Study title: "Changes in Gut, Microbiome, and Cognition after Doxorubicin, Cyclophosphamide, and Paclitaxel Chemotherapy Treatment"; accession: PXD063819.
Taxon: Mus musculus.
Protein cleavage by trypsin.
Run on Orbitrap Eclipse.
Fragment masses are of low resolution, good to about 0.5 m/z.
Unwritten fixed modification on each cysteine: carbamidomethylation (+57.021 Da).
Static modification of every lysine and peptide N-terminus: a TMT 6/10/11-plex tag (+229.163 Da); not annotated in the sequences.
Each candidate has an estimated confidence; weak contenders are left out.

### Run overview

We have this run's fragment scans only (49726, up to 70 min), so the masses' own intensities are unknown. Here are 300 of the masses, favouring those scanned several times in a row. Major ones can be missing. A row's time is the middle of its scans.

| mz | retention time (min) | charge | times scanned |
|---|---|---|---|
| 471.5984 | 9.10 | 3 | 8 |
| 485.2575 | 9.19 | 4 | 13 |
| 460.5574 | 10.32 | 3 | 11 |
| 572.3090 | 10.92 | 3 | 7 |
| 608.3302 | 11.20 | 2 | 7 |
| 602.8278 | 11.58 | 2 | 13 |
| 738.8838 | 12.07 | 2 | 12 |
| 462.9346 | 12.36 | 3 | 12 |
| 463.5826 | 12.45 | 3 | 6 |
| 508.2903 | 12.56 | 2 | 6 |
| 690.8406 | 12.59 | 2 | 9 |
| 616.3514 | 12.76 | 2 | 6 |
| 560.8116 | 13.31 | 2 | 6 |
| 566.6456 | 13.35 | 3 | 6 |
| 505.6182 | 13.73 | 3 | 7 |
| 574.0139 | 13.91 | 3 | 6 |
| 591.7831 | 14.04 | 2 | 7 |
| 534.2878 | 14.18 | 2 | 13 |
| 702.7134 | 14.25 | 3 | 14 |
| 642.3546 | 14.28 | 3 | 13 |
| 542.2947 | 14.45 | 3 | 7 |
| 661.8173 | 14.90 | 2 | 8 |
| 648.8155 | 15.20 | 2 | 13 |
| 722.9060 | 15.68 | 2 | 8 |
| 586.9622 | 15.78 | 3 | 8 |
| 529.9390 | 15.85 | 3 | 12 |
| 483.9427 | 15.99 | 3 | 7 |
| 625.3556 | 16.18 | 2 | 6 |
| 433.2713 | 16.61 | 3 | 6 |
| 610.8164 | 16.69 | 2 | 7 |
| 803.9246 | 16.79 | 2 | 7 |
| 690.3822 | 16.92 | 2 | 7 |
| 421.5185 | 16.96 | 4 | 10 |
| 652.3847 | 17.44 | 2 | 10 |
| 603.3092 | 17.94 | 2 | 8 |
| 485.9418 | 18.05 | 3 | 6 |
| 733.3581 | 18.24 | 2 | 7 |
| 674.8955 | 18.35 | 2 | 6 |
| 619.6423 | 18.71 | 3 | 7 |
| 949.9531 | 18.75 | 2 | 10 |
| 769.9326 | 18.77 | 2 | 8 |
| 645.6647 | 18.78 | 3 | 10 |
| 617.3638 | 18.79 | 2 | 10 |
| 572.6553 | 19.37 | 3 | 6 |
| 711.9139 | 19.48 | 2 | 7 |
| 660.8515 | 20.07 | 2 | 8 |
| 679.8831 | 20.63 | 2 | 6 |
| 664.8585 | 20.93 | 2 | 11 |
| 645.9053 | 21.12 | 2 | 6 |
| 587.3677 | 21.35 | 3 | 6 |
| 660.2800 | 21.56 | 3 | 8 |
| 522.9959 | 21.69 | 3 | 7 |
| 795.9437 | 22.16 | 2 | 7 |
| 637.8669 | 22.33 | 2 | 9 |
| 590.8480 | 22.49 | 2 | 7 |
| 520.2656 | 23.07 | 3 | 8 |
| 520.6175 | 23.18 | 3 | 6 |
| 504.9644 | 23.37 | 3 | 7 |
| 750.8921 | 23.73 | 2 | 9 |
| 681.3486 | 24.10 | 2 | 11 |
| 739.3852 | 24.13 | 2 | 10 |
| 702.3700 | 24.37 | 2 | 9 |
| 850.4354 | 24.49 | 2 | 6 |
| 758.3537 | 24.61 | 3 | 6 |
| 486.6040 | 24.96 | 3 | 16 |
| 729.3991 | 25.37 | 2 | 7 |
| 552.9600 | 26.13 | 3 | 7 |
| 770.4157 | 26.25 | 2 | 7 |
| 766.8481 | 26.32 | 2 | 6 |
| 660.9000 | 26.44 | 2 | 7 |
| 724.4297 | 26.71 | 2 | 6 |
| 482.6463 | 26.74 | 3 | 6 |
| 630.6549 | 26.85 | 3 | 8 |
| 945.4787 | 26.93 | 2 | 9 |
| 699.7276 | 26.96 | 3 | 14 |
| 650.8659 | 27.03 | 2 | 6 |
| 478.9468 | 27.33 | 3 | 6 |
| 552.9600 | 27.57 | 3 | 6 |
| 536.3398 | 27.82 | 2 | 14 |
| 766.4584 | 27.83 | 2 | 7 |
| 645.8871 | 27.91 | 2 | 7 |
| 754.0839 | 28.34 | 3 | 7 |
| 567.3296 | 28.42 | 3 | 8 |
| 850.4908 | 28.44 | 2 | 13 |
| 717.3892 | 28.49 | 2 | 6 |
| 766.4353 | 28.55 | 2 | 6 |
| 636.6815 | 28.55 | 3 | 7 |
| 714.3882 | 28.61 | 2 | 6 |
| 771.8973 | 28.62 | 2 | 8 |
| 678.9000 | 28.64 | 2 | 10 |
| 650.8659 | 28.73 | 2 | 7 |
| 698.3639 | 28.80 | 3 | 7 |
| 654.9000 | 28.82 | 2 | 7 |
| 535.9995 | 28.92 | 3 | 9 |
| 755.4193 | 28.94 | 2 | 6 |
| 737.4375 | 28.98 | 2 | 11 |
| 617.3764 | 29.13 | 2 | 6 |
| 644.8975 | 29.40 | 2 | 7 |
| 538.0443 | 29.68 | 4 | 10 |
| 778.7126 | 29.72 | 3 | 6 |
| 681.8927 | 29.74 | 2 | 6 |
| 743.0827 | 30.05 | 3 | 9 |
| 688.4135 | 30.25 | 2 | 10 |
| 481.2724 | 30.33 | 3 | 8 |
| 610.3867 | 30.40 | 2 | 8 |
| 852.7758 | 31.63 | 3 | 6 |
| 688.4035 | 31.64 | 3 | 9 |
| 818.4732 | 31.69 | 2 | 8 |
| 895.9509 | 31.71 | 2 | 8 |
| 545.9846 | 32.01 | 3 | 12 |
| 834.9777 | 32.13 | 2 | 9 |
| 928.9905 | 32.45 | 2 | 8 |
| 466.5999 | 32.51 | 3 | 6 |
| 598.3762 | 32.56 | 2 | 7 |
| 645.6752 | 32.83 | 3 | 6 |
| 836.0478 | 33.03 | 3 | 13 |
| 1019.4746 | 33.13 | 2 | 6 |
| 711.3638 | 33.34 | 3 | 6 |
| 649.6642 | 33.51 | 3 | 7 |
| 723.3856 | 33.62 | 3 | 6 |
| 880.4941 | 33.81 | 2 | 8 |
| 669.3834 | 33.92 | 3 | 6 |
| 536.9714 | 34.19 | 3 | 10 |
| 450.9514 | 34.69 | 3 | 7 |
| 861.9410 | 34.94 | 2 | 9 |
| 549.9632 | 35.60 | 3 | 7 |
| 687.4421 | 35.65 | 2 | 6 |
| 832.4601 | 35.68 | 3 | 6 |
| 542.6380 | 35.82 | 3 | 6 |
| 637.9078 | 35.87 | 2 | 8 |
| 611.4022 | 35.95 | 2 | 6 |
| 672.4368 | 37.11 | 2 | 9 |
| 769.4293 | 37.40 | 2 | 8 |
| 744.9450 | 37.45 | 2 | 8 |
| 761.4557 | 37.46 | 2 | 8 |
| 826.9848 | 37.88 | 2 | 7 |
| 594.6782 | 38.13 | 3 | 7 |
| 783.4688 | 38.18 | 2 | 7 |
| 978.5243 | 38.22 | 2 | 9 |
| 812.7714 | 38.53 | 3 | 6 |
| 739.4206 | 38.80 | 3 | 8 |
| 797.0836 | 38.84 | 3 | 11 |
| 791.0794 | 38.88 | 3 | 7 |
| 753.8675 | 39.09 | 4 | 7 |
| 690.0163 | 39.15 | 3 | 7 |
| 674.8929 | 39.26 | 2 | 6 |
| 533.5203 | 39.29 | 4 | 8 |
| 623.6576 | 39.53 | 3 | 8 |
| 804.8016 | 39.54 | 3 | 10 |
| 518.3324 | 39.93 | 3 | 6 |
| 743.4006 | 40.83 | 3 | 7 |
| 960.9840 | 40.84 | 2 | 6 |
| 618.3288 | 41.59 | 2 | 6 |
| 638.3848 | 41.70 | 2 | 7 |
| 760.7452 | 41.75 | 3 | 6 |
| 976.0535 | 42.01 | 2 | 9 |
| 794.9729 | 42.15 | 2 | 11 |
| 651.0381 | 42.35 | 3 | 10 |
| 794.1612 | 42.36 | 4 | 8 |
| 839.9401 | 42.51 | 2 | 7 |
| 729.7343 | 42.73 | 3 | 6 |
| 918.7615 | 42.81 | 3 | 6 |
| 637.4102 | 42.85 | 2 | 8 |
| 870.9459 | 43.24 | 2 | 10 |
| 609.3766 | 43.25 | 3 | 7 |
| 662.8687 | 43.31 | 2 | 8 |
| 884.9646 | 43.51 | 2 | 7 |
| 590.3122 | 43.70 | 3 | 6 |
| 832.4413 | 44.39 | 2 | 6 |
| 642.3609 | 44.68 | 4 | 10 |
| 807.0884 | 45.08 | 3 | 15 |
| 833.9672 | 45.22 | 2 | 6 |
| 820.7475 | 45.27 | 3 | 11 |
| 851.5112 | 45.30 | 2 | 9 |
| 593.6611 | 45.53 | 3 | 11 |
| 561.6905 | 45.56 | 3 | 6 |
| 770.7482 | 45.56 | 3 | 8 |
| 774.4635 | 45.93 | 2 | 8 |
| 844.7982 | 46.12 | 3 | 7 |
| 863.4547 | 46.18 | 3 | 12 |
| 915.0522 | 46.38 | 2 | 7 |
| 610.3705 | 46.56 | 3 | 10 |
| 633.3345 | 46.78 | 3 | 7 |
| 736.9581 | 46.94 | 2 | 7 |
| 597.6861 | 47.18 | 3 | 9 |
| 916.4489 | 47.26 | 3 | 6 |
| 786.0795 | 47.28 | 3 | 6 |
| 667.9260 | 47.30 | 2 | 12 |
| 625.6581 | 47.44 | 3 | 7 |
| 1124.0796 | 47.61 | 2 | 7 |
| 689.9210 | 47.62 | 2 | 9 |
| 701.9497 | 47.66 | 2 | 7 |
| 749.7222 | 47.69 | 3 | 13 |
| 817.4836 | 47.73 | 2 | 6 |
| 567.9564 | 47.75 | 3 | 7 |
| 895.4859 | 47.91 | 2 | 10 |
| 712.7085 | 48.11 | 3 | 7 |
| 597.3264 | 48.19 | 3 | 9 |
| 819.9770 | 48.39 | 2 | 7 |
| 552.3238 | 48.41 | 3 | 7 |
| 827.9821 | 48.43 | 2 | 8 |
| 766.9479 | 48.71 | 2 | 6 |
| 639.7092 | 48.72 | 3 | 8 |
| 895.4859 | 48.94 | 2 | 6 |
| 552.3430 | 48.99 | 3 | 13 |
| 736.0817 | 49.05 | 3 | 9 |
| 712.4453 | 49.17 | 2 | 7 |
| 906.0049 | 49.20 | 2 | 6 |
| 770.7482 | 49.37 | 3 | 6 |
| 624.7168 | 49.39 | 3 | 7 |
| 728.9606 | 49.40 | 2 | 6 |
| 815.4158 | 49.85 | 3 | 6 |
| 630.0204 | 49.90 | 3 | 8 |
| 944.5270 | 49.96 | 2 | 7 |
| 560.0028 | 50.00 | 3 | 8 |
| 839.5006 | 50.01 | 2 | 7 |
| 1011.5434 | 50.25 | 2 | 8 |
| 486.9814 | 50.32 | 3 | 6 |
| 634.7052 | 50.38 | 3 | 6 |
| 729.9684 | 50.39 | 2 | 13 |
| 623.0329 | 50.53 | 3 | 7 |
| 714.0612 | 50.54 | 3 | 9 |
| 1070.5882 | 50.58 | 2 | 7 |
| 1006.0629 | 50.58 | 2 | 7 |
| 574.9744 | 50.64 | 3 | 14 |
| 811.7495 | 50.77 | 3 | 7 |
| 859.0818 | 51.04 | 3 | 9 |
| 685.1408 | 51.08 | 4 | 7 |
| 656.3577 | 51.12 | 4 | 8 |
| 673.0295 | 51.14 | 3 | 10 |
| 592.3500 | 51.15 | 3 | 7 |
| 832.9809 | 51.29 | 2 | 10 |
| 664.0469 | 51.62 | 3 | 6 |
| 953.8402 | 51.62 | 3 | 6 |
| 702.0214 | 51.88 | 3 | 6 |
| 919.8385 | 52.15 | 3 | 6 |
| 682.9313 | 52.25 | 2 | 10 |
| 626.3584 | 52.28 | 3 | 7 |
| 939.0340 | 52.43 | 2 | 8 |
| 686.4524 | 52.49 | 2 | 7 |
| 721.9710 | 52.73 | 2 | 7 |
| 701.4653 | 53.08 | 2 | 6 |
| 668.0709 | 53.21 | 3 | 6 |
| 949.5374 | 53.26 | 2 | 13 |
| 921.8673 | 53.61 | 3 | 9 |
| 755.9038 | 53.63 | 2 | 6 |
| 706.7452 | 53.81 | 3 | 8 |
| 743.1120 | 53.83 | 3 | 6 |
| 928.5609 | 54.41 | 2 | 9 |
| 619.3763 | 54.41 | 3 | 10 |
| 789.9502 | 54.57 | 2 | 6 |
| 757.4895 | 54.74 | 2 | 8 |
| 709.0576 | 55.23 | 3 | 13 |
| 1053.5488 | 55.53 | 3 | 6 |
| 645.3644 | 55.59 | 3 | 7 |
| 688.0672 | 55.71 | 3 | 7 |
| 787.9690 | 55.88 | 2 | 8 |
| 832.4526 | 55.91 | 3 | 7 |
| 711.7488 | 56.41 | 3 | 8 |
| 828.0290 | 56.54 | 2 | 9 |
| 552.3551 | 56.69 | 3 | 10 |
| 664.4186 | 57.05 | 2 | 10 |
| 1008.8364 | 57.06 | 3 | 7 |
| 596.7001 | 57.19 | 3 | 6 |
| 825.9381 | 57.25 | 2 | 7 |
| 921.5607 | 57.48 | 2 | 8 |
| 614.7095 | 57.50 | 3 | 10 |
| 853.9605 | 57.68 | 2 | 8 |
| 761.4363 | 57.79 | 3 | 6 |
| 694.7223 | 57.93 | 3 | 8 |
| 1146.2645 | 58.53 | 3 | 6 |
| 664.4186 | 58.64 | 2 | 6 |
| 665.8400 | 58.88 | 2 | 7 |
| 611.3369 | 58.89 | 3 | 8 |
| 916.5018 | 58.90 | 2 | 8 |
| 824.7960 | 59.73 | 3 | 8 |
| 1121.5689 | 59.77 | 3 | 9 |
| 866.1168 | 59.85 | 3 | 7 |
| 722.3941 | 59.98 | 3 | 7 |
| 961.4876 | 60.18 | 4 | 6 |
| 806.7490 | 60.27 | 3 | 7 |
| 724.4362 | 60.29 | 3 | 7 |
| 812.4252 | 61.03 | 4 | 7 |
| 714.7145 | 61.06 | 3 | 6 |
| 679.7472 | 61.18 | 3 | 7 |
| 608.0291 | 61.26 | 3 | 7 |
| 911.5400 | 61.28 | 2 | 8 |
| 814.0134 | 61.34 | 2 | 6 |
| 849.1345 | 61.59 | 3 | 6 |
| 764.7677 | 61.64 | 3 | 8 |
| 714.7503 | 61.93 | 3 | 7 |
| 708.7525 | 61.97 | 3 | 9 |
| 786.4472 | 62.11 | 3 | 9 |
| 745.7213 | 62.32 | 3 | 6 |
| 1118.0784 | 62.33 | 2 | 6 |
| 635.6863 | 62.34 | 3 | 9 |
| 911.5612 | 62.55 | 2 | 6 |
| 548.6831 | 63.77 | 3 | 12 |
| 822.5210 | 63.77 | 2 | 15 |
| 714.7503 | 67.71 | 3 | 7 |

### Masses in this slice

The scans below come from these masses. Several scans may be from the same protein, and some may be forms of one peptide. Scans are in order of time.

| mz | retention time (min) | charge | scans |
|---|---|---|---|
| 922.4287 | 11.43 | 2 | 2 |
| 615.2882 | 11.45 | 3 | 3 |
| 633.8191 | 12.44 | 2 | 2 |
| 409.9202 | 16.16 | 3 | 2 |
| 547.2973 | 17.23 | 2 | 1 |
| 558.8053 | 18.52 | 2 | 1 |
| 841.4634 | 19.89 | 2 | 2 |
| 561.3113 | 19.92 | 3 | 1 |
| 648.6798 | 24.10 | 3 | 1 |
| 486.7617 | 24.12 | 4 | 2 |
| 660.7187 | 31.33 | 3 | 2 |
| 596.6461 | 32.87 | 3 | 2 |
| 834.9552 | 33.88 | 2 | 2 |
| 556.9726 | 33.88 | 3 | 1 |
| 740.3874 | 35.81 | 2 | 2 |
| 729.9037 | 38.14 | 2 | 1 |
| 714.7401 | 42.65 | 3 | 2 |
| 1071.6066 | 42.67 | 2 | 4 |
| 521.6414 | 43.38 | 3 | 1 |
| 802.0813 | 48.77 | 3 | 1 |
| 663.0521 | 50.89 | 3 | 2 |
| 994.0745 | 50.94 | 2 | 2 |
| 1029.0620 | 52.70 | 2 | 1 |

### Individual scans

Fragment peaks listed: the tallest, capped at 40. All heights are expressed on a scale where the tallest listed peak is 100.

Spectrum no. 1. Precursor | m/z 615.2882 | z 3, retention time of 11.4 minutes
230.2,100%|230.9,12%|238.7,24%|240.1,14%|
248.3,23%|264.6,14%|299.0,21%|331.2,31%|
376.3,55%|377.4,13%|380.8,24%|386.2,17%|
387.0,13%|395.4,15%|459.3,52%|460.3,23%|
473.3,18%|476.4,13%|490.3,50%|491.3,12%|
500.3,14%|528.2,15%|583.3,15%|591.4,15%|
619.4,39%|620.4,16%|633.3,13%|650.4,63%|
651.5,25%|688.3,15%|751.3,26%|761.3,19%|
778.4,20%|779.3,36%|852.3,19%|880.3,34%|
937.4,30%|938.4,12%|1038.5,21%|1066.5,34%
Top hit: TQCCTGEQCNK [firm]
From: EP1 (Lypd8l, Q6YI28)
Fragment matches: 230.2 [b2^2], 331.2 [b1], 376.3 [y1], 377.4 [y1 isotope], 459.3 [b2], 473.3 [y2-NH3], 490.3 [y2], 491.3 [y2 isotope], 591.4 [a3], 619.4 [b3], 620.4 [b3 isotope], 633.3 [y3-NH3], 650.4 [y3], 651.5 [y3 isotope], 751.3 [a4], 761.3 [b4-H2O or y4-NH3], 778.4 [y4], 779.3 [b4], 880.3 [b5], 937.4 [b6], 938.4 [b6 isotope], 1066.5 [b7]

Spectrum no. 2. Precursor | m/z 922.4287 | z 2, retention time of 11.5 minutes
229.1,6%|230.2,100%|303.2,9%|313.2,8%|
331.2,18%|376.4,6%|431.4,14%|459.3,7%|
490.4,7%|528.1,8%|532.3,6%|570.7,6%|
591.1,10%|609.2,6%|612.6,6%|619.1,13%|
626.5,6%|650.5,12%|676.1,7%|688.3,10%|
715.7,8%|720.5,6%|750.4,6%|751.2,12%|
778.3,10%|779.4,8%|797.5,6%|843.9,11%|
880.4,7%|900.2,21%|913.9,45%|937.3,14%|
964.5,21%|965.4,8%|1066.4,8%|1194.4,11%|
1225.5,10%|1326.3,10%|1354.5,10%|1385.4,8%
The same neutral mass as scan 1, at another charge and at about the same time. Shared peaks include scan 1's b3, b5, b6, b7, y1, y2, y3 and y4.
Top hit: TQCCTGEQCNK [firm]
From: EP1 (Lypd8l, Q6YI28)
Fragment matches: 303.2 [a1], 331.2 [b1], 376.4 [y1], 431.4 [a2], 459.3 [b2], 490.4 [y2], 591.1 [a3], 619.1 [b3], 650.5 [y3], 751.2 [a4], 778.3 [y4], 880.4 [b5], 937.3 [b6], 964.5 [y6], 965.4 [y6 isotope], 1066.4 [b7], 1194.4 [b8], 1225.5 [y8], 1354.5 [b9], 1385.4 [y9]

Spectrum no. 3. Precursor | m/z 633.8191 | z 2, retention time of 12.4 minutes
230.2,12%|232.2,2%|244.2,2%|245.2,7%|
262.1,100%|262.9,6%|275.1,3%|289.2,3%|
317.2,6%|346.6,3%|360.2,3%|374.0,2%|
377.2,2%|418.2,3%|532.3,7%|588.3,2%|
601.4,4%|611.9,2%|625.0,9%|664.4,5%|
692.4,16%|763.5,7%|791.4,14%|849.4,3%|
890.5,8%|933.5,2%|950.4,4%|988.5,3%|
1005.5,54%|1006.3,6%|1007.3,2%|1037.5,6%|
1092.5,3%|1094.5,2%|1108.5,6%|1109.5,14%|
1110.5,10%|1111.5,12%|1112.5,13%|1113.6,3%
Top hit: STNCVVDSR [firm]
From: Guanylyl cyclase C (Gucy2c, Q3UWA6)
Fragment matches: 244.2 [y2-H2O], 245.2 [y2-NH3], 262.1 [y2], 289.2 [a1], 317.2 [b1], 360.2 [y3-NH3], 377.2 [y3], 418.2 [b2], 532.3 [b3], 625.0 [prec-H2O^2], 664.4 [a4], 692.4 [b4], 791.4 [b5], 849.4 [y7], 890.5 [b6], 933.5 [y8-NH3], 950.4 [y8], 988.5 [b7-NH3], 1005.5 [b7], 1092.5 [b8]

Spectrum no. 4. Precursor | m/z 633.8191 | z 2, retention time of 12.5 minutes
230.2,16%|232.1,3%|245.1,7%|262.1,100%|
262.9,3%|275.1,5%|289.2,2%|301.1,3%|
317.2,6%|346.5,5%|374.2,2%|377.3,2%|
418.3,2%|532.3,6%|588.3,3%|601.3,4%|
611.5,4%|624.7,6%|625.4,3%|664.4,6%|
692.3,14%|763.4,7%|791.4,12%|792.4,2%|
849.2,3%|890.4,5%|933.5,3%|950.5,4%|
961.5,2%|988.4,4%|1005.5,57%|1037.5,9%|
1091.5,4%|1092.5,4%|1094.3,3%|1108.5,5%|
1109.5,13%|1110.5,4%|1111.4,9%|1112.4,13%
Same precursor as scan 3 and at about the same time. Shared peaks include that scan's b5, b6, b7, b8, y2, y3, y7 and y8.
Top hit: STNCVVDSR [firm]
From: Guanylyl cyclase C (Gucy2c, Q3UWA6)
Fragment matches: 245.1 [y2-NH3], 262.1 [y2], 289.2 [a1], 317.2 [b1], 377.3 [y3], 418.3 [b2], 532.3 [b3], 664.4 [a4], 692.3 [b4], 763.4 [a5], 791.4 [b5], 792.4 [b5 isotope], 849.2 [y7], 890.4 [b6], 950.5 [y8], 988.4 [b7-NH3], 1005.5 [b7], 1092.5 [b8]

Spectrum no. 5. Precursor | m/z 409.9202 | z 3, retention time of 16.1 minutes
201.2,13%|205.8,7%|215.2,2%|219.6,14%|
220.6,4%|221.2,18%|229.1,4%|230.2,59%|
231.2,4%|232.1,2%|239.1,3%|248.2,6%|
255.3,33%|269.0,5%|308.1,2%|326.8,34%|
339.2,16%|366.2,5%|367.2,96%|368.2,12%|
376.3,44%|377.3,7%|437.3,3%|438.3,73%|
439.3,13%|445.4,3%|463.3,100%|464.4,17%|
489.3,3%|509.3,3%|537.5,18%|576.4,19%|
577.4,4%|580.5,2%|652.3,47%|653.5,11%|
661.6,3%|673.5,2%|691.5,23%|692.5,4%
Top hit: HAVDISK [firm]
From: Guanylyl cyclase C (Gucy2c, Q3UWA6)
Fragment matches: 219.6 [b2^2], 326.8 [b4^2], 339.2 [a1], 367.2 [b1], 368.2 [b1 isotope], 376.3 [y1], 377.3 [y1 isotope], 438.3 [b2], 439.3 [b2 isotope], 445.4 [y2-H2O], 463.3 [y2], 464.4 [y2 isotope], 509.3 [a3], 576.4 [y3], 577.4 [y3 isotope], 652.3 [b4], 653.5 [b4 isotope], 691.5 [y4], 692.5 [y4 isotope]

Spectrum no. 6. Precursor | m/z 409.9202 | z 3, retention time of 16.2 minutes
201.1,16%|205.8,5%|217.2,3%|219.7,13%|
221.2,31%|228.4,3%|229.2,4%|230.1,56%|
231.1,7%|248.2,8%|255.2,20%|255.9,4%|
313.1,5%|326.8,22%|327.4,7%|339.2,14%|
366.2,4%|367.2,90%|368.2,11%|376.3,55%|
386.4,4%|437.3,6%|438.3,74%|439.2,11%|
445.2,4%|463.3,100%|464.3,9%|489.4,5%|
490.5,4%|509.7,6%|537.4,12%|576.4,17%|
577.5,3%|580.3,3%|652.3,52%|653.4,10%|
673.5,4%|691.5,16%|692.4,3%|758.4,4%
Same precursor as scan 5 and at about the same time. The peaks in common include scan 5's b2, b2^2, b4, b4^2, y1, y2, y3 and y4.
Top hit: HAVDISK [firm]
From: Guanylyl cyclase C (Gucy2c, Q3UWA6)
Fragment matches: 219.7 [b2^2], 326.8 [b4^2], 339.2 [a1], 367.2 [b1], 368.2 [b1 isotope], 376.3 [y1], 438.3 [b2], 439.2 [b2 isotope], 463.3 [y2], 464.3 [y2 isotope], 537.4 [b3], 576.4 [y3], 577.5 [y3 isotope], 652.3 [b4], 653.4 [b4 isotope], 691.5 [y4], 692.4 [y4 isotope]

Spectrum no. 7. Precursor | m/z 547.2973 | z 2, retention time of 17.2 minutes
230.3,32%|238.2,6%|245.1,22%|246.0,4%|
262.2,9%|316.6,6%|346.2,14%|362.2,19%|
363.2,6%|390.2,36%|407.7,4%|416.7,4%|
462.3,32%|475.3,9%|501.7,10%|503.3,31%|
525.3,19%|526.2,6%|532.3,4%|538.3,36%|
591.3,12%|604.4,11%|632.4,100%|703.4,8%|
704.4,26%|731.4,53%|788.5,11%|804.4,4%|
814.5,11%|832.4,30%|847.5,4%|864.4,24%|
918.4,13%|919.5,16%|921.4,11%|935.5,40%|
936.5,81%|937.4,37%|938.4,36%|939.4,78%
Top hit: CIEVTSR [firm]
From: EP1 (Lypd8l, Q6YI28)
Fragment matches: 245.1 [y2-NH3], 262.2 [y2], 346.2 [y3-NH3], 362.2 [a1], 363.2 [y3], 390.2 [b1], 462.3 [y4], 475.3 [a2], 503.3 [b2], 538.3 [prec-H2O^2], 591.3 [y5], 604.4 [a3], 632.4 [b3], 703.4 [a4], 704.4 [y6], 731.4 [b4], 804.4 [a5], 814.5 [b5-H2O], 832.4 [b5], 919.5 [b6]

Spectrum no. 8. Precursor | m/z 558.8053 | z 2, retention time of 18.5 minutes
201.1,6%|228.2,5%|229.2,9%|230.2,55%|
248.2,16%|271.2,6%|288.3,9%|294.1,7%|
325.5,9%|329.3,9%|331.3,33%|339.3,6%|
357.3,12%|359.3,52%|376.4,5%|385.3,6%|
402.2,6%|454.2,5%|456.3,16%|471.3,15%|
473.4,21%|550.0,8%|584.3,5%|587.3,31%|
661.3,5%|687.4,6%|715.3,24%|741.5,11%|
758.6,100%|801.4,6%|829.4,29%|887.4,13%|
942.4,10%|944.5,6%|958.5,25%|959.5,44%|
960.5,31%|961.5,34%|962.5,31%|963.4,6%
Top hit: EPMQNLR [firm]
From: Guanylyl cyclase C (Gucy2c, Q3UWA6)
Fragment matches: 271.2 [y2-NH3], 288.3 [y2], 331.3 [a1], 359.3 [b1], 385.3 [y3-NH3], 402.2 [y3], 456.3 [b2], 550.0 [prec-H2O^2], 587.3 [b3], 661.3 [y5], 687.4 [a4], 715.3 [b4], 741.5 [y6-NH3], 758.6 [y6], 801.4 [a5], 829.4 [b5], 942.4 [b6]

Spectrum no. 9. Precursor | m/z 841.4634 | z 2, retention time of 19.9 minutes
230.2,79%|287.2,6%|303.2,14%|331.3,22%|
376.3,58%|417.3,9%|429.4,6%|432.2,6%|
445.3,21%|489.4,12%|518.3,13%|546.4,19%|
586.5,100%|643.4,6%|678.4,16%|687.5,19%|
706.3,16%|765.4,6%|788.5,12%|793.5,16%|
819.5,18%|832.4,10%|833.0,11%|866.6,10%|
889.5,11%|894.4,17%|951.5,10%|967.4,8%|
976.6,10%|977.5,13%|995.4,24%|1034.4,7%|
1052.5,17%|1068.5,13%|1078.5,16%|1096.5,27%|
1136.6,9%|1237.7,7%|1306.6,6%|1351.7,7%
Top hit: TNTCSTTTPLK [firm]
From: EP1 (Lypd8l, Q6YI28)
Fragment matches: 303.2 [a1], 331.3 [b1], 376.3 [y1], 417.3 [a2], 445.3 [b2], 489.4 [y2], 518.3 [a3], 546.4 [b3], 586.5 [y3], 678.4 [a4], 687.5 [y4], 706.3 [b4], 765.4 [a5], 788.5 [y5], 793.5 [b5], 832.4 [prec-H2O^2], 889.5 [y6], 894.4 [b6], 967.4 [a7], 976.6 [y7], 977.5 [b7-H2O], 995.4 [b7], 1078.5 [b8-H2O], 1096.5 [b8], 1136.6 [y8], 1237.7 [y9], 1306.6 [b10], 1351.7 [y10]

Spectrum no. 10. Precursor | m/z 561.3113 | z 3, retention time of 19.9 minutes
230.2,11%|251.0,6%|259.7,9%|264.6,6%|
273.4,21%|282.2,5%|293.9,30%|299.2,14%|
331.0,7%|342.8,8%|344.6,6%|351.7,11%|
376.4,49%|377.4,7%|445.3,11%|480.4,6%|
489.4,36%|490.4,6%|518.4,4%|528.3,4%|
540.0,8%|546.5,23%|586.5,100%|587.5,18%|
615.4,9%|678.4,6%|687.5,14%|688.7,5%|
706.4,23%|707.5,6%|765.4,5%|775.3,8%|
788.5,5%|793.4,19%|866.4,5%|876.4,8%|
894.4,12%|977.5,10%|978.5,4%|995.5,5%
The same neutral mass as scan 9, at another charge and at about the same time. The peaks in common include that scan's b5, b6, b7, y1, y2, y3, y4 and y5.
Top hit: TNTCSTTTPLK [firm]
From: EP1 (Lypd8l, Q6YI28)
Fragment matches: 293.9 [y3^2], 376.4 [y1], 377.4 [y1 isotope], 445.3 [b2 or y6^2], 489.4 [y2], 490.4 [y2 isotope], 518.4 [a3], 528.3 [b3-H2O], 540.0 [b8-H2O^2], 586.5 [y3], 587.5 [y3 isotope], 678.4 [a4], 687.5 [y4], 706.4 [b4], 707.5 [b4 isotope], 775.3 [b5-H2O], 788.5 [y5], 793.4 [b5], 876.4 [b6-H2O], 894.4 [b6], 977.5 [b7-H2O], 995.5 [b7]

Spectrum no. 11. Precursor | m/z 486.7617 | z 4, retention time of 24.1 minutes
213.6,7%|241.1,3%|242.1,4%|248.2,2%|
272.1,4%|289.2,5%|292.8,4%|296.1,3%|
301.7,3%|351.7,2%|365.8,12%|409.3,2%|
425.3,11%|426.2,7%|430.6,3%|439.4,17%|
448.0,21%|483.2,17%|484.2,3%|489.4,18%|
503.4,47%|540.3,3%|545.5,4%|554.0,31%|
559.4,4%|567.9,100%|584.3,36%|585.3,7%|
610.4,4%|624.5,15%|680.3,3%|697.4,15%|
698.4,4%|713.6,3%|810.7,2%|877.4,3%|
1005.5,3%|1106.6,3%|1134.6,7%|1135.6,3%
Top hit: RSEQFQEILTGHNR [firm]
From: Guanylyl cyclase C (Gucy2c, Q3UWA6)
Fragment matches: 213.6 [y3^2], 242.1 [y4^2], 272.1 [y2-NH3], 289.2 [y2], 301.7 [b3^2], 365.8 [b4^2], 409.3 [y3-NH3], 439.4 [b5^2], 483.2 [y4], 484.2 [y4 isotope], 503.4 [b6^2], 567.9 [b7^2], 584.3 [y5], 624.5 [b8^2], 680.3 [y6-NH3], 697.4 [y6], 698.4 [y6 isotope], 1005.5 [b6], 1134.6 [b7], 1135.6 [b7 isotope]

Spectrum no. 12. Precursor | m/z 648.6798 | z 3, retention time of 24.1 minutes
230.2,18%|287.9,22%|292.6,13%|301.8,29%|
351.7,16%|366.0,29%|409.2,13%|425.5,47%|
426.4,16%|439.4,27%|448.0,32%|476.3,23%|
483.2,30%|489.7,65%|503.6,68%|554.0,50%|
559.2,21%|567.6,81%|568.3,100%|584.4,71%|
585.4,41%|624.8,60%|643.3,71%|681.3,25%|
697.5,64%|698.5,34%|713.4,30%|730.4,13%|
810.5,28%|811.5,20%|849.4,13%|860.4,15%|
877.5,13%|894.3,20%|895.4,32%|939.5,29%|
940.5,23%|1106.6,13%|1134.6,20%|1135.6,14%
The same neutral mass as scan 11, at another charge and at about the same time. Recurring here: scan 11's b5^2, b6^2, b7, b7^2, b8^2, y4, y5 and y6.
Top hit: RSEQFQEILTGHNR [firm]
From: Guanylyl cyclase C (Gucy2c, Q3UWA6)
Fragment matches: 292.6 [y5^2], 301.8 [b3^2], 366.0 [b4^2], 409.2 [y3-NH3], 439.4 [b5^2], 483.2 [y4], 503.6 [b6^2], 567.6 [b7^2], 584.4 [y5], 624.8 [b8^2], 681.3 [b9^2], 697.5 [y6], 698.5 [y6 isotope], 713.4 [b4-NH3], 730.4 [b4], 810.5 [y7], 860.4 [b5-NH3], 877.5 [b5], 939.5 [y8], 1134.6 [b7], 1135.6 [b7 isotope]

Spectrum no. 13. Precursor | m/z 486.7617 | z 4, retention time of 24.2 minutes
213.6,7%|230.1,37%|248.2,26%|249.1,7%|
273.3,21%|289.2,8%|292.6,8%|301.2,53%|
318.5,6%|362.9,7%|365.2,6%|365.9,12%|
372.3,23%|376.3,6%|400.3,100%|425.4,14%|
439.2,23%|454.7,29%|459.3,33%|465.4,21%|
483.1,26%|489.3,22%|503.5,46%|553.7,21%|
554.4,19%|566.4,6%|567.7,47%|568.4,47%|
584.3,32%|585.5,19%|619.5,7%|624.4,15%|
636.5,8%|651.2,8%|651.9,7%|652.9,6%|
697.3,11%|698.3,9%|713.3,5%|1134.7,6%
Same precursor as scan 11 and at about the same time. The peaks in common include scan 11's b7, b7^2, b8^2, y2, y3^2, y4, y5 and y6.
Top hit: RSEQFQEILTGHNR [firm]
From: Guanylyl cyclase C (Gucy2c, Q3UWA6)
Fragment matches: 213.6 [y3^2], 289.2 [y2], 365.9 [b4^2], 439.2 [b5^2], 483.1 [y4], 503.5 [b6^2], 566.4 [y5-H2O], 567.7 [b7^2], 584.3 [y5], 624.4 [b8^2], 697.3 [y6], 713.3 [b4-NH3], 1134.7 [b7]

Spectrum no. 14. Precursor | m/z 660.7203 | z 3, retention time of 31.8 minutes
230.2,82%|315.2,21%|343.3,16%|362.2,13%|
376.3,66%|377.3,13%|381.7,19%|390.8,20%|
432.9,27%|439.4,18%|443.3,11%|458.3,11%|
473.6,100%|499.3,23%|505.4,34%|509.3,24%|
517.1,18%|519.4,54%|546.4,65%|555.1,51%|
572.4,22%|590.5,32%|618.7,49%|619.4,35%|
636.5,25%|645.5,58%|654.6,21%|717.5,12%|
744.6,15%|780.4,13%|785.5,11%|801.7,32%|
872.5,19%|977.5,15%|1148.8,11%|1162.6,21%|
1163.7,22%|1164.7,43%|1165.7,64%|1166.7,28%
Top hit: IGVHSGPCAAGVVGIK [firm]
From: Guanylyl cyclase C (Gucy2c, Q3UWA6)
Fragment matches: 315.2 [a1], 343.3 [b1], 362.2 [b5^2], 376.3 [y1], 377.3 [y1 isotope], 390.8 [b6^2], 439.4 [b7^2], 499.3 [b3], 519.4 [b8^2], 546.4 [y3], 555.1 [b9^2], 590.5 [b10^2], 618.7 [b11^2], 636.5 [b4], 645.5 [y4], 744.6 [y5], 780.4 [b6], 801.7 [y6], 872.5 [y7]

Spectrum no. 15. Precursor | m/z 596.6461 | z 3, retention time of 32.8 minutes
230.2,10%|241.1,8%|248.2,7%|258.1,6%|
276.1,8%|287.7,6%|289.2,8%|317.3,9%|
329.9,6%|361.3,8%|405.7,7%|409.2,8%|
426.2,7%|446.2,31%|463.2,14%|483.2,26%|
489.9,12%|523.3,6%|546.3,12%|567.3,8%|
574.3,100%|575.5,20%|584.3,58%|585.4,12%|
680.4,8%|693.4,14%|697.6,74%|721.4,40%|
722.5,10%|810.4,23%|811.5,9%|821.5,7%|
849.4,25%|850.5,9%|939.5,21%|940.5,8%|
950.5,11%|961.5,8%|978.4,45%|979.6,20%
Relative to scan 12, the neutral mass is about 156.10 Da lighter. The peaks in common include scan 12's y4, y5, y7 and y8. Moved by the same mass, divided by the ion's charge: that scan's b4 to 574.3 (b3 here), b4^2 to 287.7 (b3^2 here), b5 to 721.4 (b4 here), b5^2 to 361.3 (b4^2 here), b7 to 978.4 (b6 here).
Top hit: SEQFQEILTGHNR [firm]
From: Guanylyl cyclase C (Gucy2c, Q3UWA6)
Fragment matches: 287.7 [b3^2], 317.3 [b1], 361.3 [b4^2], 409.2 [y3-NH3], 426.2 [y3], 446.2 [b2], 483.2 [y4], 489.9 [b6^2], 546.3 [a3 or b7^2], 567.3 [y5-NH3], 574.3 [b3], 575.5 [b3 isotope], 584.3 [y5], 585.4 [y5 isotope], 680.4 [y6-NH3], 693.4 [a4], 721.4 [b4], 722.5 [b4 isotope], 810.4 [y7], 811.5 [y7 isotope], 821.5 [a5], 849.4 [b5], 850.5 [b5 isotope], 939.5 [y8], 940.5 [y8 isotope], 961.5 [b6-NH3], 978.4 [b6], 979.6 [b6 isotope]

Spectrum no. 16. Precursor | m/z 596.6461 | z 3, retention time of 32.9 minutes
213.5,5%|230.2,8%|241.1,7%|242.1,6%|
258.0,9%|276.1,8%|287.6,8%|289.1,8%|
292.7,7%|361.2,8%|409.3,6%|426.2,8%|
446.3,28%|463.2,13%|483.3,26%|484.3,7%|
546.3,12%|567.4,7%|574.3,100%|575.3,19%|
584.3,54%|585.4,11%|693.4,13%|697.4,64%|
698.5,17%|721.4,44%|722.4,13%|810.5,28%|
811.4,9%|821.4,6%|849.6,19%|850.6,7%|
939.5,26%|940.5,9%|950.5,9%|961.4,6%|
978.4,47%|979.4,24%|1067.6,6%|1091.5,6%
The same precursor as scan 15 and at about the same time. The peaks in common include scan 15's b4^2, b5, b6, y3, y4, y5, y7 and y8.
Top hit: SEQFQEILTGHNR [firm]
From: Guanylyl cyclase C (Gucy2c, Q3UWA6)
Fragment matches: 289.1 [y2], 292.7 [y5^2], 361.2 [b4^2], 409.3 [y3-NH3], 426.2 [y3], 446.3 [b2], 483.3 [y4], 484.3 [y4 isotope], 546.3 [a3 or b7^2], 567.4 [y5-NH3], 574.3 [b3], 575.3 [b3 isotope], 584.3 [y5], 585.4 [y5 isotope], 693.4 [a4], 697.4 [y6], 698.5 [y6 isotope], 721.4 [b4], 722.4 [b4 isotope], 810.5 [y7], 811.4 [y7 isotope], 821.4 [a5], 849.6 [b5], 850.6 [b5 isotope], 939.5 [y8], 940.5 [y8 isotope], 961.4 [b6-NH3], 978.4 [b6], 979.4 [b6 isotope], 1067.6 [y9], 1091.5 [b7]

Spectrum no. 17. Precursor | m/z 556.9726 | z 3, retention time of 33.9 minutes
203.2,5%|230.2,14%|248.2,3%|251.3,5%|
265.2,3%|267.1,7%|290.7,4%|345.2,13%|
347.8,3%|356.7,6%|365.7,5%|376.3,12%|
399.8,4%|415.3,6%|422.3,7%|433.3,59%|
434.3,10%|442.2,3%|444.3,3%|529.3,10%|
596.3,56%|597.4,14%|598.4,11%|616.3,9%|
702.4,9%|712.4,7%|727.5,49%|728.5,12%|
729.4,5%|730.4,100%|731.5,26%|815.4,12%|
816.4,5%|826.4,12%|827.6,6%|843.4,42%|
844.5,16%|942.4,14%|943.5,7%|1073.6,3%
Top hit: DPSSNIVMYGK [firm]
From: EP1 (Lypd8l, Q6YI28)
Fragment matches: 265.2 [b3^2], 345.2 [b1], 356.7 [b5-H2O^2], 365.7 [b5^2], 376.3 [y1], 415.3 [y2-H2O], 422.3 [b6^2], 433.3 [y2], 434.3 [y2 isotope], 442.2 [b2], 529.3 [b3], 596.3 [y3], 597.4 [y3 isotope], 616.3 [b4], 702.4 [a5], 712.4 [b5-H2O], 727.5 [y4], 728.5 [y4 isotope], 730.4 [b5], 731.5 [b5 isotope], 815.4 [a6], 826.4 [y5], 827.6 [y5 isotope], 843.4 [b6], 844.5 [b6 isotope], 942.4 [b7], 943.5 [b7 isotope], 1073.6 [b8]

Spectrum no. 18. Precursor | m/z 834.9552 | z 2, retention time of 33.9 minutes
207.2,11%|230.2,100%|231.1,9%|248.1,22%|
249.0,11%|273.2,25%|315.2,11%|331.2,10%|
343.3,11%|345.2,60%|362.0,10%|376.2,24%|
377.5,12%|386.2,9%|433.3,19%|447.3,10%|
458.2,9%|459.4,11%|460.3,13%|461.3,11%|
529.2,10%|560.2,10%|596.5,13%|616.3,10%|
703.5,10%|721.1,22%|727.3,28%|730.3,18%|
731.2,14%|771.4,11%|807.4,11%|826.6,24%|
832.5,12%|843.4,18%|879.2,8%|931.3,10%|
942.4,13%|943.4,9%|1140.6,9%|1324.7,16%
The same neutral mass as scan 17, in a different charge state and at about the same time. The peaks in common include scan 17's b3, b4, b5, b6, b7, y1, y2 and y4.
Top hit: DPSSNIVMYGK [firm]
From: EP1 (Lypd8l, Q6YI28)
Fragment matches: 345.2 [b1], 376.2 [y1], 433.3 [y2], 529.2 [b3], 616.3 [b4], 727.3 [y4], 730.3 [b5], 843.4 [b6], 942.4 [b7], 943.4 [b7 isotope], 1140.6 [y8], 1324.7 [y10]

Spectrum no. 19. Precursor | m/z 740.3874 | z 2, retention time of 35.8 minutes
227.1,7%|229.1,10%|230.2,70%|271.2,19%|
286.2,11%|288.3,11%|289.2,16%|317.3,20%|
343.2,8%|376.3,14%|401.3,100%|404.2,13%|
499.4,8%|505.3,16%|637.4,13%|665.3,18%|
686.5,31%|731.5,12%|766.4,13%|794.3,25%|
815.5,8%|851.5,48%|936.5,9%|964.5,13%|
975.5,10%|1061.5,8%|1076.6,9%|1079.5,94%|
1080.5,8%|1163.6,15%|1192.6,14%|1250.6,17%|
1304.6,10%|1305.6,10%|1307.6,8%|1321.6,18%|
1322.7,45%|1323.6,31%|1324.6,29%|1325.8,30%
Top hit: SSTCEGLDLLR [firm]
From: Guanylyl cyclase C (Gucy2c, Q3UWA6)
Fragment matches: 271.2 [y2-NH3], 288.3 [y2], 289.2 [a1], 317.3 [b1], 376.3 [a2], 401.3 [y3], 404.2 [b2], 499.4 [y4-NH3], 505.3 [b3], 637.4 [a4], 665.3 [b4], 686.5 [y6], 731.5 [prec-H2O^2], 794.3 [b5], 815.5 [y7], 851.5 [b6], 936.5 [a7], 964.5 [b7], 975.5 [y8], 1061.5 [b8-H2O], 1076.6 [y9], 1079.5 [b8], 1080.5 [b8 isotope], 1163.6 [y10], 1192.6 [b9], 1305.6 [b10]

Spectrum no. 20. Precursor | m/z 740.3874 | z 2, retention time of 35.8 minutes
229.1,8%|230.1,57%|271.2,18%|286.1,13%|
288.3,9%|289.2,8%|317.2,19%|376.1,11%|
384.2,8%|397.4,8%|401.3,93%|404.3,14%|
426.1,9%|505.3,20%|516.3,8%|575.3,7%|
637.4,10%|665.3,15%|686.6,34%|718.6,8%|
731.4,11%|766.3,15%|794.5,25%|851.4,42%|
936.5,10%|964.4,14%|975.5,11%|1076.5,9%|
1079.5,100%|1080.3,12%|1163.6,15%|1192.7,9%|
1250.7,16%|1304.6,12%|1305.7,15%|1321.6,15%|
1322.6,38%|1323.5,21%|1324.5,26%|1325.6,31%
Same precursor as scan 19 and at about the same time. Recurring here: scan 19's b9, b10, y2, y3, y6, y8, y9 and y10.
Top hit: SSTCEGLDLLR [firm]
From: Guanylyl cyclase C (Gucy2c, Q3UWA6)
Fragment matches: 271.2 [y2-NH3], 288.3 [y2], 317.2 [b1], 376.1 [a2], 384.2 [y3-NH3], 401.3 [y3], 404.3 [b2], 505.3 [b3], 516.3 [y4], 637.4 [a4], 665.3 [b4], 686.6 [y6], 731.4 [prec-H2O^2], 766.3 [a5], 794.5 [b5], 851.4 [b6], 936.5 [a7], 964.4 [b7], 975.5 [y8], 1076.5 [y9], 1079.5 [b8], 1080.3 [b8 isotope], 1163.6 [y10], 1192.7 [b9], 1305.7 [b10]

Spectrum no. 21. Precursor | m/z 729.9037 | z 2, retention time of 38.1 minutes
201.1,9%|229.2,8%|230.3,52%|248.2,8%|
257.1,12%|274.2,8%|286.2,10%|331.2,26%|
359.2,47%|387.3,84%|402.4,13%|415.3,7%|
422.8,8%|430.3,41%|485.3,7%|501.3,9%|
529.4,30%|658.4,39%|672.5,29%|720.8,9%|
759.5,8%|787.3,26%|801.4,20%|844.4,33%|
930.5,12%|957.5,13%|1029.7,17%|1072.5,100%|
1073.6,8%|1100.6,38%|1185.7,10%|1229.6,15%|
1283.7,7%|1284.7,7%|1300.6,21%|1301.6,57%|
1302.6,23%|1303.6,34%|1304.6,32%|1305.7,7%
Top hit: EAVEEGLDIVR [firm]
From: Guanylyl cyclase C (Gucy2c, Q3UWA6)
Fragment matches: 257.1 [y2-NH3], 274.2 [y2], 331.2 [a1], 359.2 [b1], 387.3 [y3], 402.4 [a2], 430.3 [b2], 485.3 [y4-NH3], 501.3 [a3], 529.4 [b3], 658.4 [b4], 672.5 [y6], 720.8 [prec-H2O^2], 787.3 [b5], 801.4 [y7], 844.4 [b6], 930.5 [y8], 957.5 [b7], 1029.7 [y9], 1072.5 [b8], 1073.6 [b8 isotope], 1100.6 [y10], 1185.7 [b9], 1284.7 [b10]

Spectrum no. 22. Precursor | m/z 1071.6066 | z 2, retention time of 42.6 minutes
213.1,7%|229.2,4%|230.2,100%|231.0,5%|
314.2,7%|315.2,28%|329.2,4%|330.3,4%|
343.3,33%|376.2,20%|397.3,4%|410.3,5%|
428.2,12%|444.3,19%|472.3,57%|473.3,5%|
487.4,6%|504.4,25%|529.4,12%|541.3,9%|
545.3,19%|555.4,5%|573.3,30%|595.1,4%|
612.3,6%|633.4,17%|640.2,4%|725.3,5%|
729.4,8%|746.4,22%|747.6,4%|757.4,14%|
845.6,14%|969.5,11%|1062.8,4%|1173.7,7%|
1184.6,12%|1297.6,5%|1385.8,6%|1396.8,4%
Top hit: LETPSPDTNLVLEQK [firm]
From: EP1 (Lypd8l, Q6YI28)
Fragment matches: 315.2 [a1], 343.3 [b1], 376.2 [y1], 444.3 [a2], 472.3 [b2], 473.3 [b2 isotope], 487.4 [y2-NH3], 504.4 [y2], 545.3 [a3], 555.4 [b3-H2O], 573.3 [b3], 633.4 [y3], 746.4 [y4], 747.6 [y4 isotope], 757.4 [b5], 845.6 [y5], 969.5 [b7], 1062.8 [prec-H2O^2], 1173.7 [y8], 1184.6 [b9], 1297.6 [b10], 1385.8 [y10], 1396.8 [b11]

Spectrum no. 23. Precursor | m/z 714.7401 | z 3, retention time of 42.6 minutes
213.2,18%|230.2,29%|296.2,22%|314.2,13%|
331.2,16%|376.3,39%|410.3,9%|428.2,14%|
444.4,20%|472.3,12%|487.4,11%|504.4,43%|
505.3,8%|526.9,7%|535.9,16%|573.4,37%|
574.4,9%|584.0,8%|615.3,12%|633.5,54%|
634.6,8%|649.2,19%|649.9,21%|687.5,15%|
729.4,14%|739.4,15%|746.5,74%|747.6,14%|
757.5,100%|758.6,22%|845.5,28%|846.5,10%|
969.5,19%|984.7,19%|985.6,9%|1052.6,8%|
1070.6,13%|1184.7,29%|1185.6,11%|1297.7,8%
Same neutral mass as scan 22, at another charge and at about the same time. Recurring here: that scan's b7, b9, b10, y1, y2, y3, y4 and y5.
Top hit: LETPSPDTNLVLEQK [firm]
From: EP1 (Lypd8l, Q6YI28)
Fragment matches: 376.3 [y1], 444.4 [a2], 472.3 [b2], 487.4 [y2-NH3], 504.4 [y2], 505.3 [y2 isotope], 526.9 [b8-H2O^2], 535.9 [b8^2], 573.4 [b3], 574.4 [b3 isotope], 584.0 [b9-H2O^2], 633.5 [y3], 634.6 [y3 isotope], 649.2 [b10^2], 729.4 [y4-NH3 or a5], 739.4 [b5-H2O], 746.5 [y4], 747.6 [y4 isotope], 757.5 [b5], 758.6 [b5 isotope], 845.5 [y5], 846.5 [y5 isotope], 969.5 [b7], 1052.6 [b8-H2O], 1070.6 [b8], 1184.7 [b9], 1185.6 [b9 isotope], 1297.7 [b10]

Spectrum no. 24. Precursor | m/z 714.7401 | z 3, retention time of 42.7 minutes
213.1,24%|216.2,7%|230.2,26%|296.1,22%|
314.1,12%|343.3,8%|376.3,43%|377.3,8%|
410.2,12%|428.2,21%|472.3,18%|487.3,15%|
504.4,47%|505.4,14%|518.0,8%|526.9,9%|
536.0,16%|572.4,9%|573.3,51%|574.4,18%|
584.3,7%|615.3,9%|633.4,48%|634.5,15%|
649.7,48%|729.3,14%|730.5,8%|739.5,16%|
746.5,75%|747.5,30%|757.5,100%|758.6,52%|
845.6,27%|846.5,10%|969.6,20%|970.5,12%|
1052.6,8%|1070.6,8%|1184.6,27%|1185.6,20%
The same precursor as scan 23 and at about the same time. The peaks in common include scan 23's b8^2, b9, b10^2, y1, y2, y3, y4 and y5.
Top hit: LETPSPDTNLVLEQK [firm]
From: EP1 (Lypd8l, Q6YI28)
Fragment matches: 343.3 [b1], 376.3 [y1], 377.3 [y1 isotope], 472.3 [b2], 487.3 [y2-NH3], 504.4 [y2], 505.4 [y2 isotope], 526.9 [b8-H2O^2], 536.0 [b8^2], 573.3 [b3], 574.4 [b3 isotope], 615.3 [y3-H2O], 633.4 [y3], 634.5 [y3 isotope], 649.7 [b10^2], 739.5 [b5-H2O], 746.5 [y4], 747.5 [y4 isotope], 757.5 [b5], 758.6 [b5 isotope], 845.6 [y5], 846.5 [y5 isotope], 969.6 [b7], 970.5 [b7 isotope], 1052.6 [b8-H2O], 1070.6 [b8], 1184.6 [b9], 1185.6 [b9 isotope]

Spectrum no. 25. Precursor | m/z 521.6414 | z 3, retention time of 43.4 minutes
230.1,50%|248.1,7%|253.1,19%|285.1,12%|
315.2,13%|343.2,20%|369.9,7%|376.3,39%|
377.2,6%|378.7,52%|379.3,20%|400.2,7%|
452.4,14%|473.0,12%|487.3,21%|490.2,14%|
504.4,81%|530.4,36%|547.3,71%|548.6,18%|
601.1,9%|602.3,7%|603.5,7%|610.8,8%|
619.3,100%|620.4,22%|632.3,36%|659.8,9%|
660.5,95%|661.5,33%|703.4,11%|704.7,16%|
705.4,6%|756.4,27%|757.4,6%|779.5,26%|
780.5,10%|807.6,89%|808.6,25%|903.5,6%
Top hit: IFGLFHDQK [firm]
From: Guanylyl cyclase C (Gucy2c, Q3UWA6)
Fragment matches: 253.1 [y4^3 or y2^2], 315.2 [a1], 343.2 [b1], 369.9 [y4-H2O^2], 376.3 [y1], 377.2 [y1 isotope], 378.7 [y4^2], 452.4 [y5^2], 473.0 [b6^2], 487.3 [y2-NH3], 490.2 [b2], 504.4 [y2], 530.4 [b7^2], 547.3 [b3], 610.8 [y8^2], 619.3 [y3], 620.4 [y3 isotope], 660.5 [b4], 661.5 [b4 isotope], 756.4 [y4], 757.4 [y4 isotope], 807.6 [b5], 808.6 [b5 isotope], 903.5 [y5]

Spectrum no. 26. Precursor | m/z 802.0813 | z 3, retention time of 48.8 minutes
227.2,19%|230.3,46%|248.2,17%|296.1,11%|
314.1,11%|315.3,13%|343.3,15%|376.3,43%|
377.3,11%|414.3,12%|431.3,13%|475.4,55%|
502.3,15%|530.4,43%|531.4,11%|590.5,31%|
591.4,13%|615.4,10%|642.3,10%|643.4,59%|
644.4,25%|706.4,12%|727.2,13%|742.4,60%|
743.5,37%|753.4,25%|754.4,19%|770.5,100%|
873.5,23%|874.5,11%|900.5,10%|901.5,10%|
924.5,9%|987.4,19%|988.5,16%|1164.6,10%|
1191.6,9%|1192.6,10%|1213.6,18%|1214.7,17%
Top hit: SNVIVMCGTPESFYDVK [firm]
From: Guanylyl cyclase C (Gucy2c, Q3UWA6)
Fragment matches: 376.3 [y1], 377.3 [y1 isotope], 414.3 [b2-NH3], 431.3 [b2], 475.4 [y2], 502.3 [a3], 530.4 [b3], 531.4 [b3 isotope], 590.5 [y3], 591.4 [y3 isotope], 615.4 [a4], 643.4 [b4], 644.4 [b4 isotope], 742.4 [b5], 743.5 [b5 isotope], 753.4 [y4], 873.5 [b6], 874.5 [b6 isotope], 900.5 [y5], 987.4 [y6 or y15^2], 1191.6 [b9], 1213.6 [y8]

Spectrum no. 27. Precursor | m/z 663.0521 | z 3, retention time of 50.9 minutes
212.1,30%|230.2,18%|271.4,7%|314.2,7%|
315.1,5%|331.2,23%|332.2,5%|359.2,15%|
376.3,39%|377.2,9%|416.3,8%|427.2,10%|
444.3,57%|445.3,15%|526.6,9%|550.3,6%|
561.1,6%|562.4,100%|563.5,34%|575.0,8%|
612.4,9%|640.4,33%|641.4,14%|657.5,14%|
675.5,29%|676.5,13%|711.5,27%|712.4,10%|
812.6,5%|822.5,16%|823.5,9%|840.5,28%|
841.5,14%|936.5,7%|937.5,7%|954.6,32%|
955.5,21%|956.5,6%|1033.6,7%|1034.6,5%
Top hit: TIPVAENPNFIWK [firm]
From: Guanylyl cyclase C (Gucy2c, Q3UWA6)
Fragment matches: 271.4 [b3^2], 331.2 [b1], 359.2 [y1-NH3], 376.3 [y1], 377.2 [y1 isotope], 416.3 [a2], 444.3 [b2], 445.3 [b2 isotope], 526.6 [b8^2], 562.4 [y2], 563.5 [y2 isotope], 612.4 [a4], 640.4 [b4], 641.4 [b4 isotope], 675.5 [y3], 676.5 [y3 isotope], 711.5 [b5], 712.4 [b5 isotope], 812.6 [a6], 822.5 [y4], 823.5 [y4 isotope], 840.5 [b6], 841.5 [b6 isotope], 954.6 [b7], 955.5 [b7 isotope]

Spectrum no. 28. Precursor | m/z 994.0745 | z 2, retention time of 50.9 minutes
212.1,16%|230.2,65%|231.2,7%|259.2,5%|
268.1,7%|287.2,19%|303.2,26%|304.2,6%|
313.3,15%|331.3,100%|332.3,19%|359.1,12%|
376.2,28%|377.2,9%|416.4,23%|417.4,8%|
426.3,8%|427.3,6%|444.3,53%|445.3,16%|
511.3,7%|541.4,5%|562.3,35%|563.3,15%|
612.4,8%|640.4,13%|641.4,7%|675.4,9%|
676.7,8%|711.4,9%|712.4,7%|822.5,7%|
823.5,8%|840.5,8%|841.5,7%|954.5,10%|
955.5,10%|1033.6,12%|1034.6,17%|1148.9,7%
Same neutral mass as scan 27, at another charge and at about the same time. Shared peaks include scan 27's b2, b4, b5, b6, b7, y1, y2 and y3.
Top hit: TIPVAENPNFIWK [firm]
From: Guanylyl cyclase C (Gucy2c, Q3UWA6)
Fragment matches: 303.2 [a1], 331.3 [b1], 359.1 [y1-NH3], 376.2 [y1], 377.2 [y1 isotope], 416.4 [a2], 426.3 [b2-H2O], 444.3 [b2], 445.3 [b2 isotope], 541.4 [b3], 562.3 [y2], 563.3 [y2 isotope], 612.4 [a4], 640.4 [b4], 641.4 [b4 isotope], 675.4 [y3], 711.4 [b5], 823.5 [b6-NH3], 840.5 [b6], 954.5 [b7], 1033.6 [y6], 1034.6 [b8-NH3]

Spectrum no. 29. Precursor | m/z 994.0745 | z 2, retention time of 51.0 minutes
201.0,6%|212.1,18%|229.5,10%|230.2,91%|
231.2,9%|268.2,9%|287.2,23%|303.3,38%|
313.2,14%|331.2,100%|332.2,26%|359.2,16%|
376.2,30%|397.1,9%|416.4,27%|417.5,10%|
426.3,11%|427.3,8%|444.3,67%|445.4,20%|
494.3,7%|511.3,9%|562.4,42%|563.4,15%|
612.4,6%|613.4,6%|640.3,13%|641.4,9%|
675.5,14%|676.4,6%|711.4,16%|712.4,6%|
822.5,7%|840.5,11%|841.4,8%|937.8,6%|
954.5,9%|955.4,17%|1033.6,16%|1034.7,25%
Same precursor as scan 28 and at about the same time. The peaks in common include scan 28's b4, b5, b6, b7, y1, y2, y3 and y6.
Top hit: TIPVAENPNFIWK [firm]
From: Guanylyl cyclase C (Gucy2c, Q3UWA6)
Fragment matches: 303.3 [a1], 331.2 [b1], 359.2 [y1-NH3], 376.2 [y1], 416.4 [a2], 426.3 [b2-H2O], 444.3 [b2], 445.4 [b2 isotope], 562.4 [y2], 563.4 [y2 isotope], 612.4 [a4], 640.3 [b4], 675.5 [y3], 676.4 [y3 isotope], 711.4 [b5], 712.4 [b5 isotope], 840.5 [b6], 954.5 [b7], 1033.6 [y6]

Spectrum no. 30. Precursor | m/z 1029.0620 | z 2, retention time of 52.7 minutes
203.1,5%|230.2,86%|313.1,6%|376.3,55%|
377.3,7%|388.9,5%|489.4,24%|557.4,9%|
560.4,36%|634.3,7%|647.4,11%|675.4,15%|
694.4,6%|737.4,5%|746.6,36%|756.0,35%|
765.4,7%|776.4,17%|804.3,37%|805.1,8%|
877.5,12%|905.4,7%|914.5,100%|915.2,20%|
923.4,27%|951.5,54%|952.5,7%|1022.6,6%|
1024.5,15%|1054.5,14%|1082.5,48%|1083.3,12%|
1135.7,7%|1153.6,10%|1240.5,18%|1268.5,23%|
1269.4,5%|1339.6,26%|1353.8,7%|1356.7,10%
Top hit: LVNFPMDGHACPLK [tentative]; alternatively FVQLCSELM[+15.9949]NTLK [speculative]
From: Gamma-aminobutyric acid receptor subunit alpha-6 (Gabra6, P16305), if the peptide is right
Fragment matches for the leading candidate: 376.3 [y1], 377.3 [y1 isotope], 489.4 [y2], 647.4 [b10-H2O^2], 675.4 [a4], 746.6 [y4], 914.5 [b6-NH3], 1240.5 [b9 or y9-NH3]

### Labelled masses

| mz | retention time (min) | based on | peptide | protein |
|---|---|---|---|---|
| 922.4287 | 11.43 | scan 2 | TQCCTGEQCNK | Lypd8l |
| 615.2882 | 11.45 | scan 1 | TQCCTGEQCNK | Lypd8l |
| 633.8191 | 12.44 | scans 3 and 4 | STNCVVDSR | Gucy2c |
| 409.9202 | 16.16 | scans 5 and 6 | HAVDISK | Gucy2c |
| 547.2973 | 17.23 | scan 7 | CIEVTSR | Lypd8l |
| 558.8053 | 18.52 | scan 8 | EPMQNLR | Gucy2c |
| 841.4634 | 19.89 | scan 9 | TNTCSTTTPLK | Lypd8l |
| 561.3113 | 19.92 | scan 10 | TNTCSTTTPLK | Lypd8l |
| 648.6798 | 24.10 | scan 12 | RSEQFQEILTGHNR | Gucy2c |
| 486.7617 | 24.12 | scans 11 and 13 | RSEQFQEILTGHNR | Gucy2c |
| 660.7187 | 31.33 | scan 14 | IGVHSGPCAAGVVGIK | Gucy2c |
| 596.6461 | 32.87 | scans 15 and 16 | SEQFQEILTGHNR | Gucy2c |
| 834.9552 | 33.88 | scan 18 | DPSSNIVMYGK | Lypd8l |
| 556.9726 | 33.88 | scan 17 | DPSSNIVMYGK | Lypd8l |
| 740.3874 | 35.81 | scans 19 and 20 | SSTCEGLDLLR | Gucy2c |
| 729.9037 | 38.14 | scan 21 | EAVEEGLDIVR | Gucy2c |
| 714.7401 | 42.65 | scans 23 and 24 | LETPSPDTNLVLEQK | Lypd8l |
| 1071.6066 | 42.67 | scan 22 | LETPSPDTNLVLEQK | Lypd8l |
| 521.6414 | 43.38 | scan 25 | IFGLFHDQK | Gucy2c |
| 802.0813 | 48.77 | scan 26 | SNVIVMCGTPESFYDVK | Gucy2c |
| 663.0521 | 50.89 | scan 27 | TIPVAENPNFIWK | Gucy2c |
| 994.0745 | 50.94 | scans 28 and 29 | TIPVAENPNFIWK | Gucy2c |
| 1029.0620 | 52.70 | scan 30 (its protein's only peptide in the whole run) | LVNFPMDGHACPLK (uncertain) | Gabra6, if the peptide is right (rests on one peptide) |

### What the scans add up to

- Scans 1, 2, 7, 9, 10, 17, 18, 22, 23 and 24: 5 peptides of EP1 (Lypd8l, Q6YI28). These scans cover residues 59-73, 100-110, 135-145 and 153-170 of its 220 residues.
- Scans 3, 4, 5, 6, 8, 11, 12, 13, 14, 15, 16, 19, 20, 21, 25, 26, 27, 28 and 29: 11 peptides of Guanylyl cyclase C (Gucy2c, Q3UWA6). These scans cover residues 49-66, 97-107, 228-241, 243-259, 404-416, 617-625, 747-755, 888-894 and 920-935 of its 1072 residues.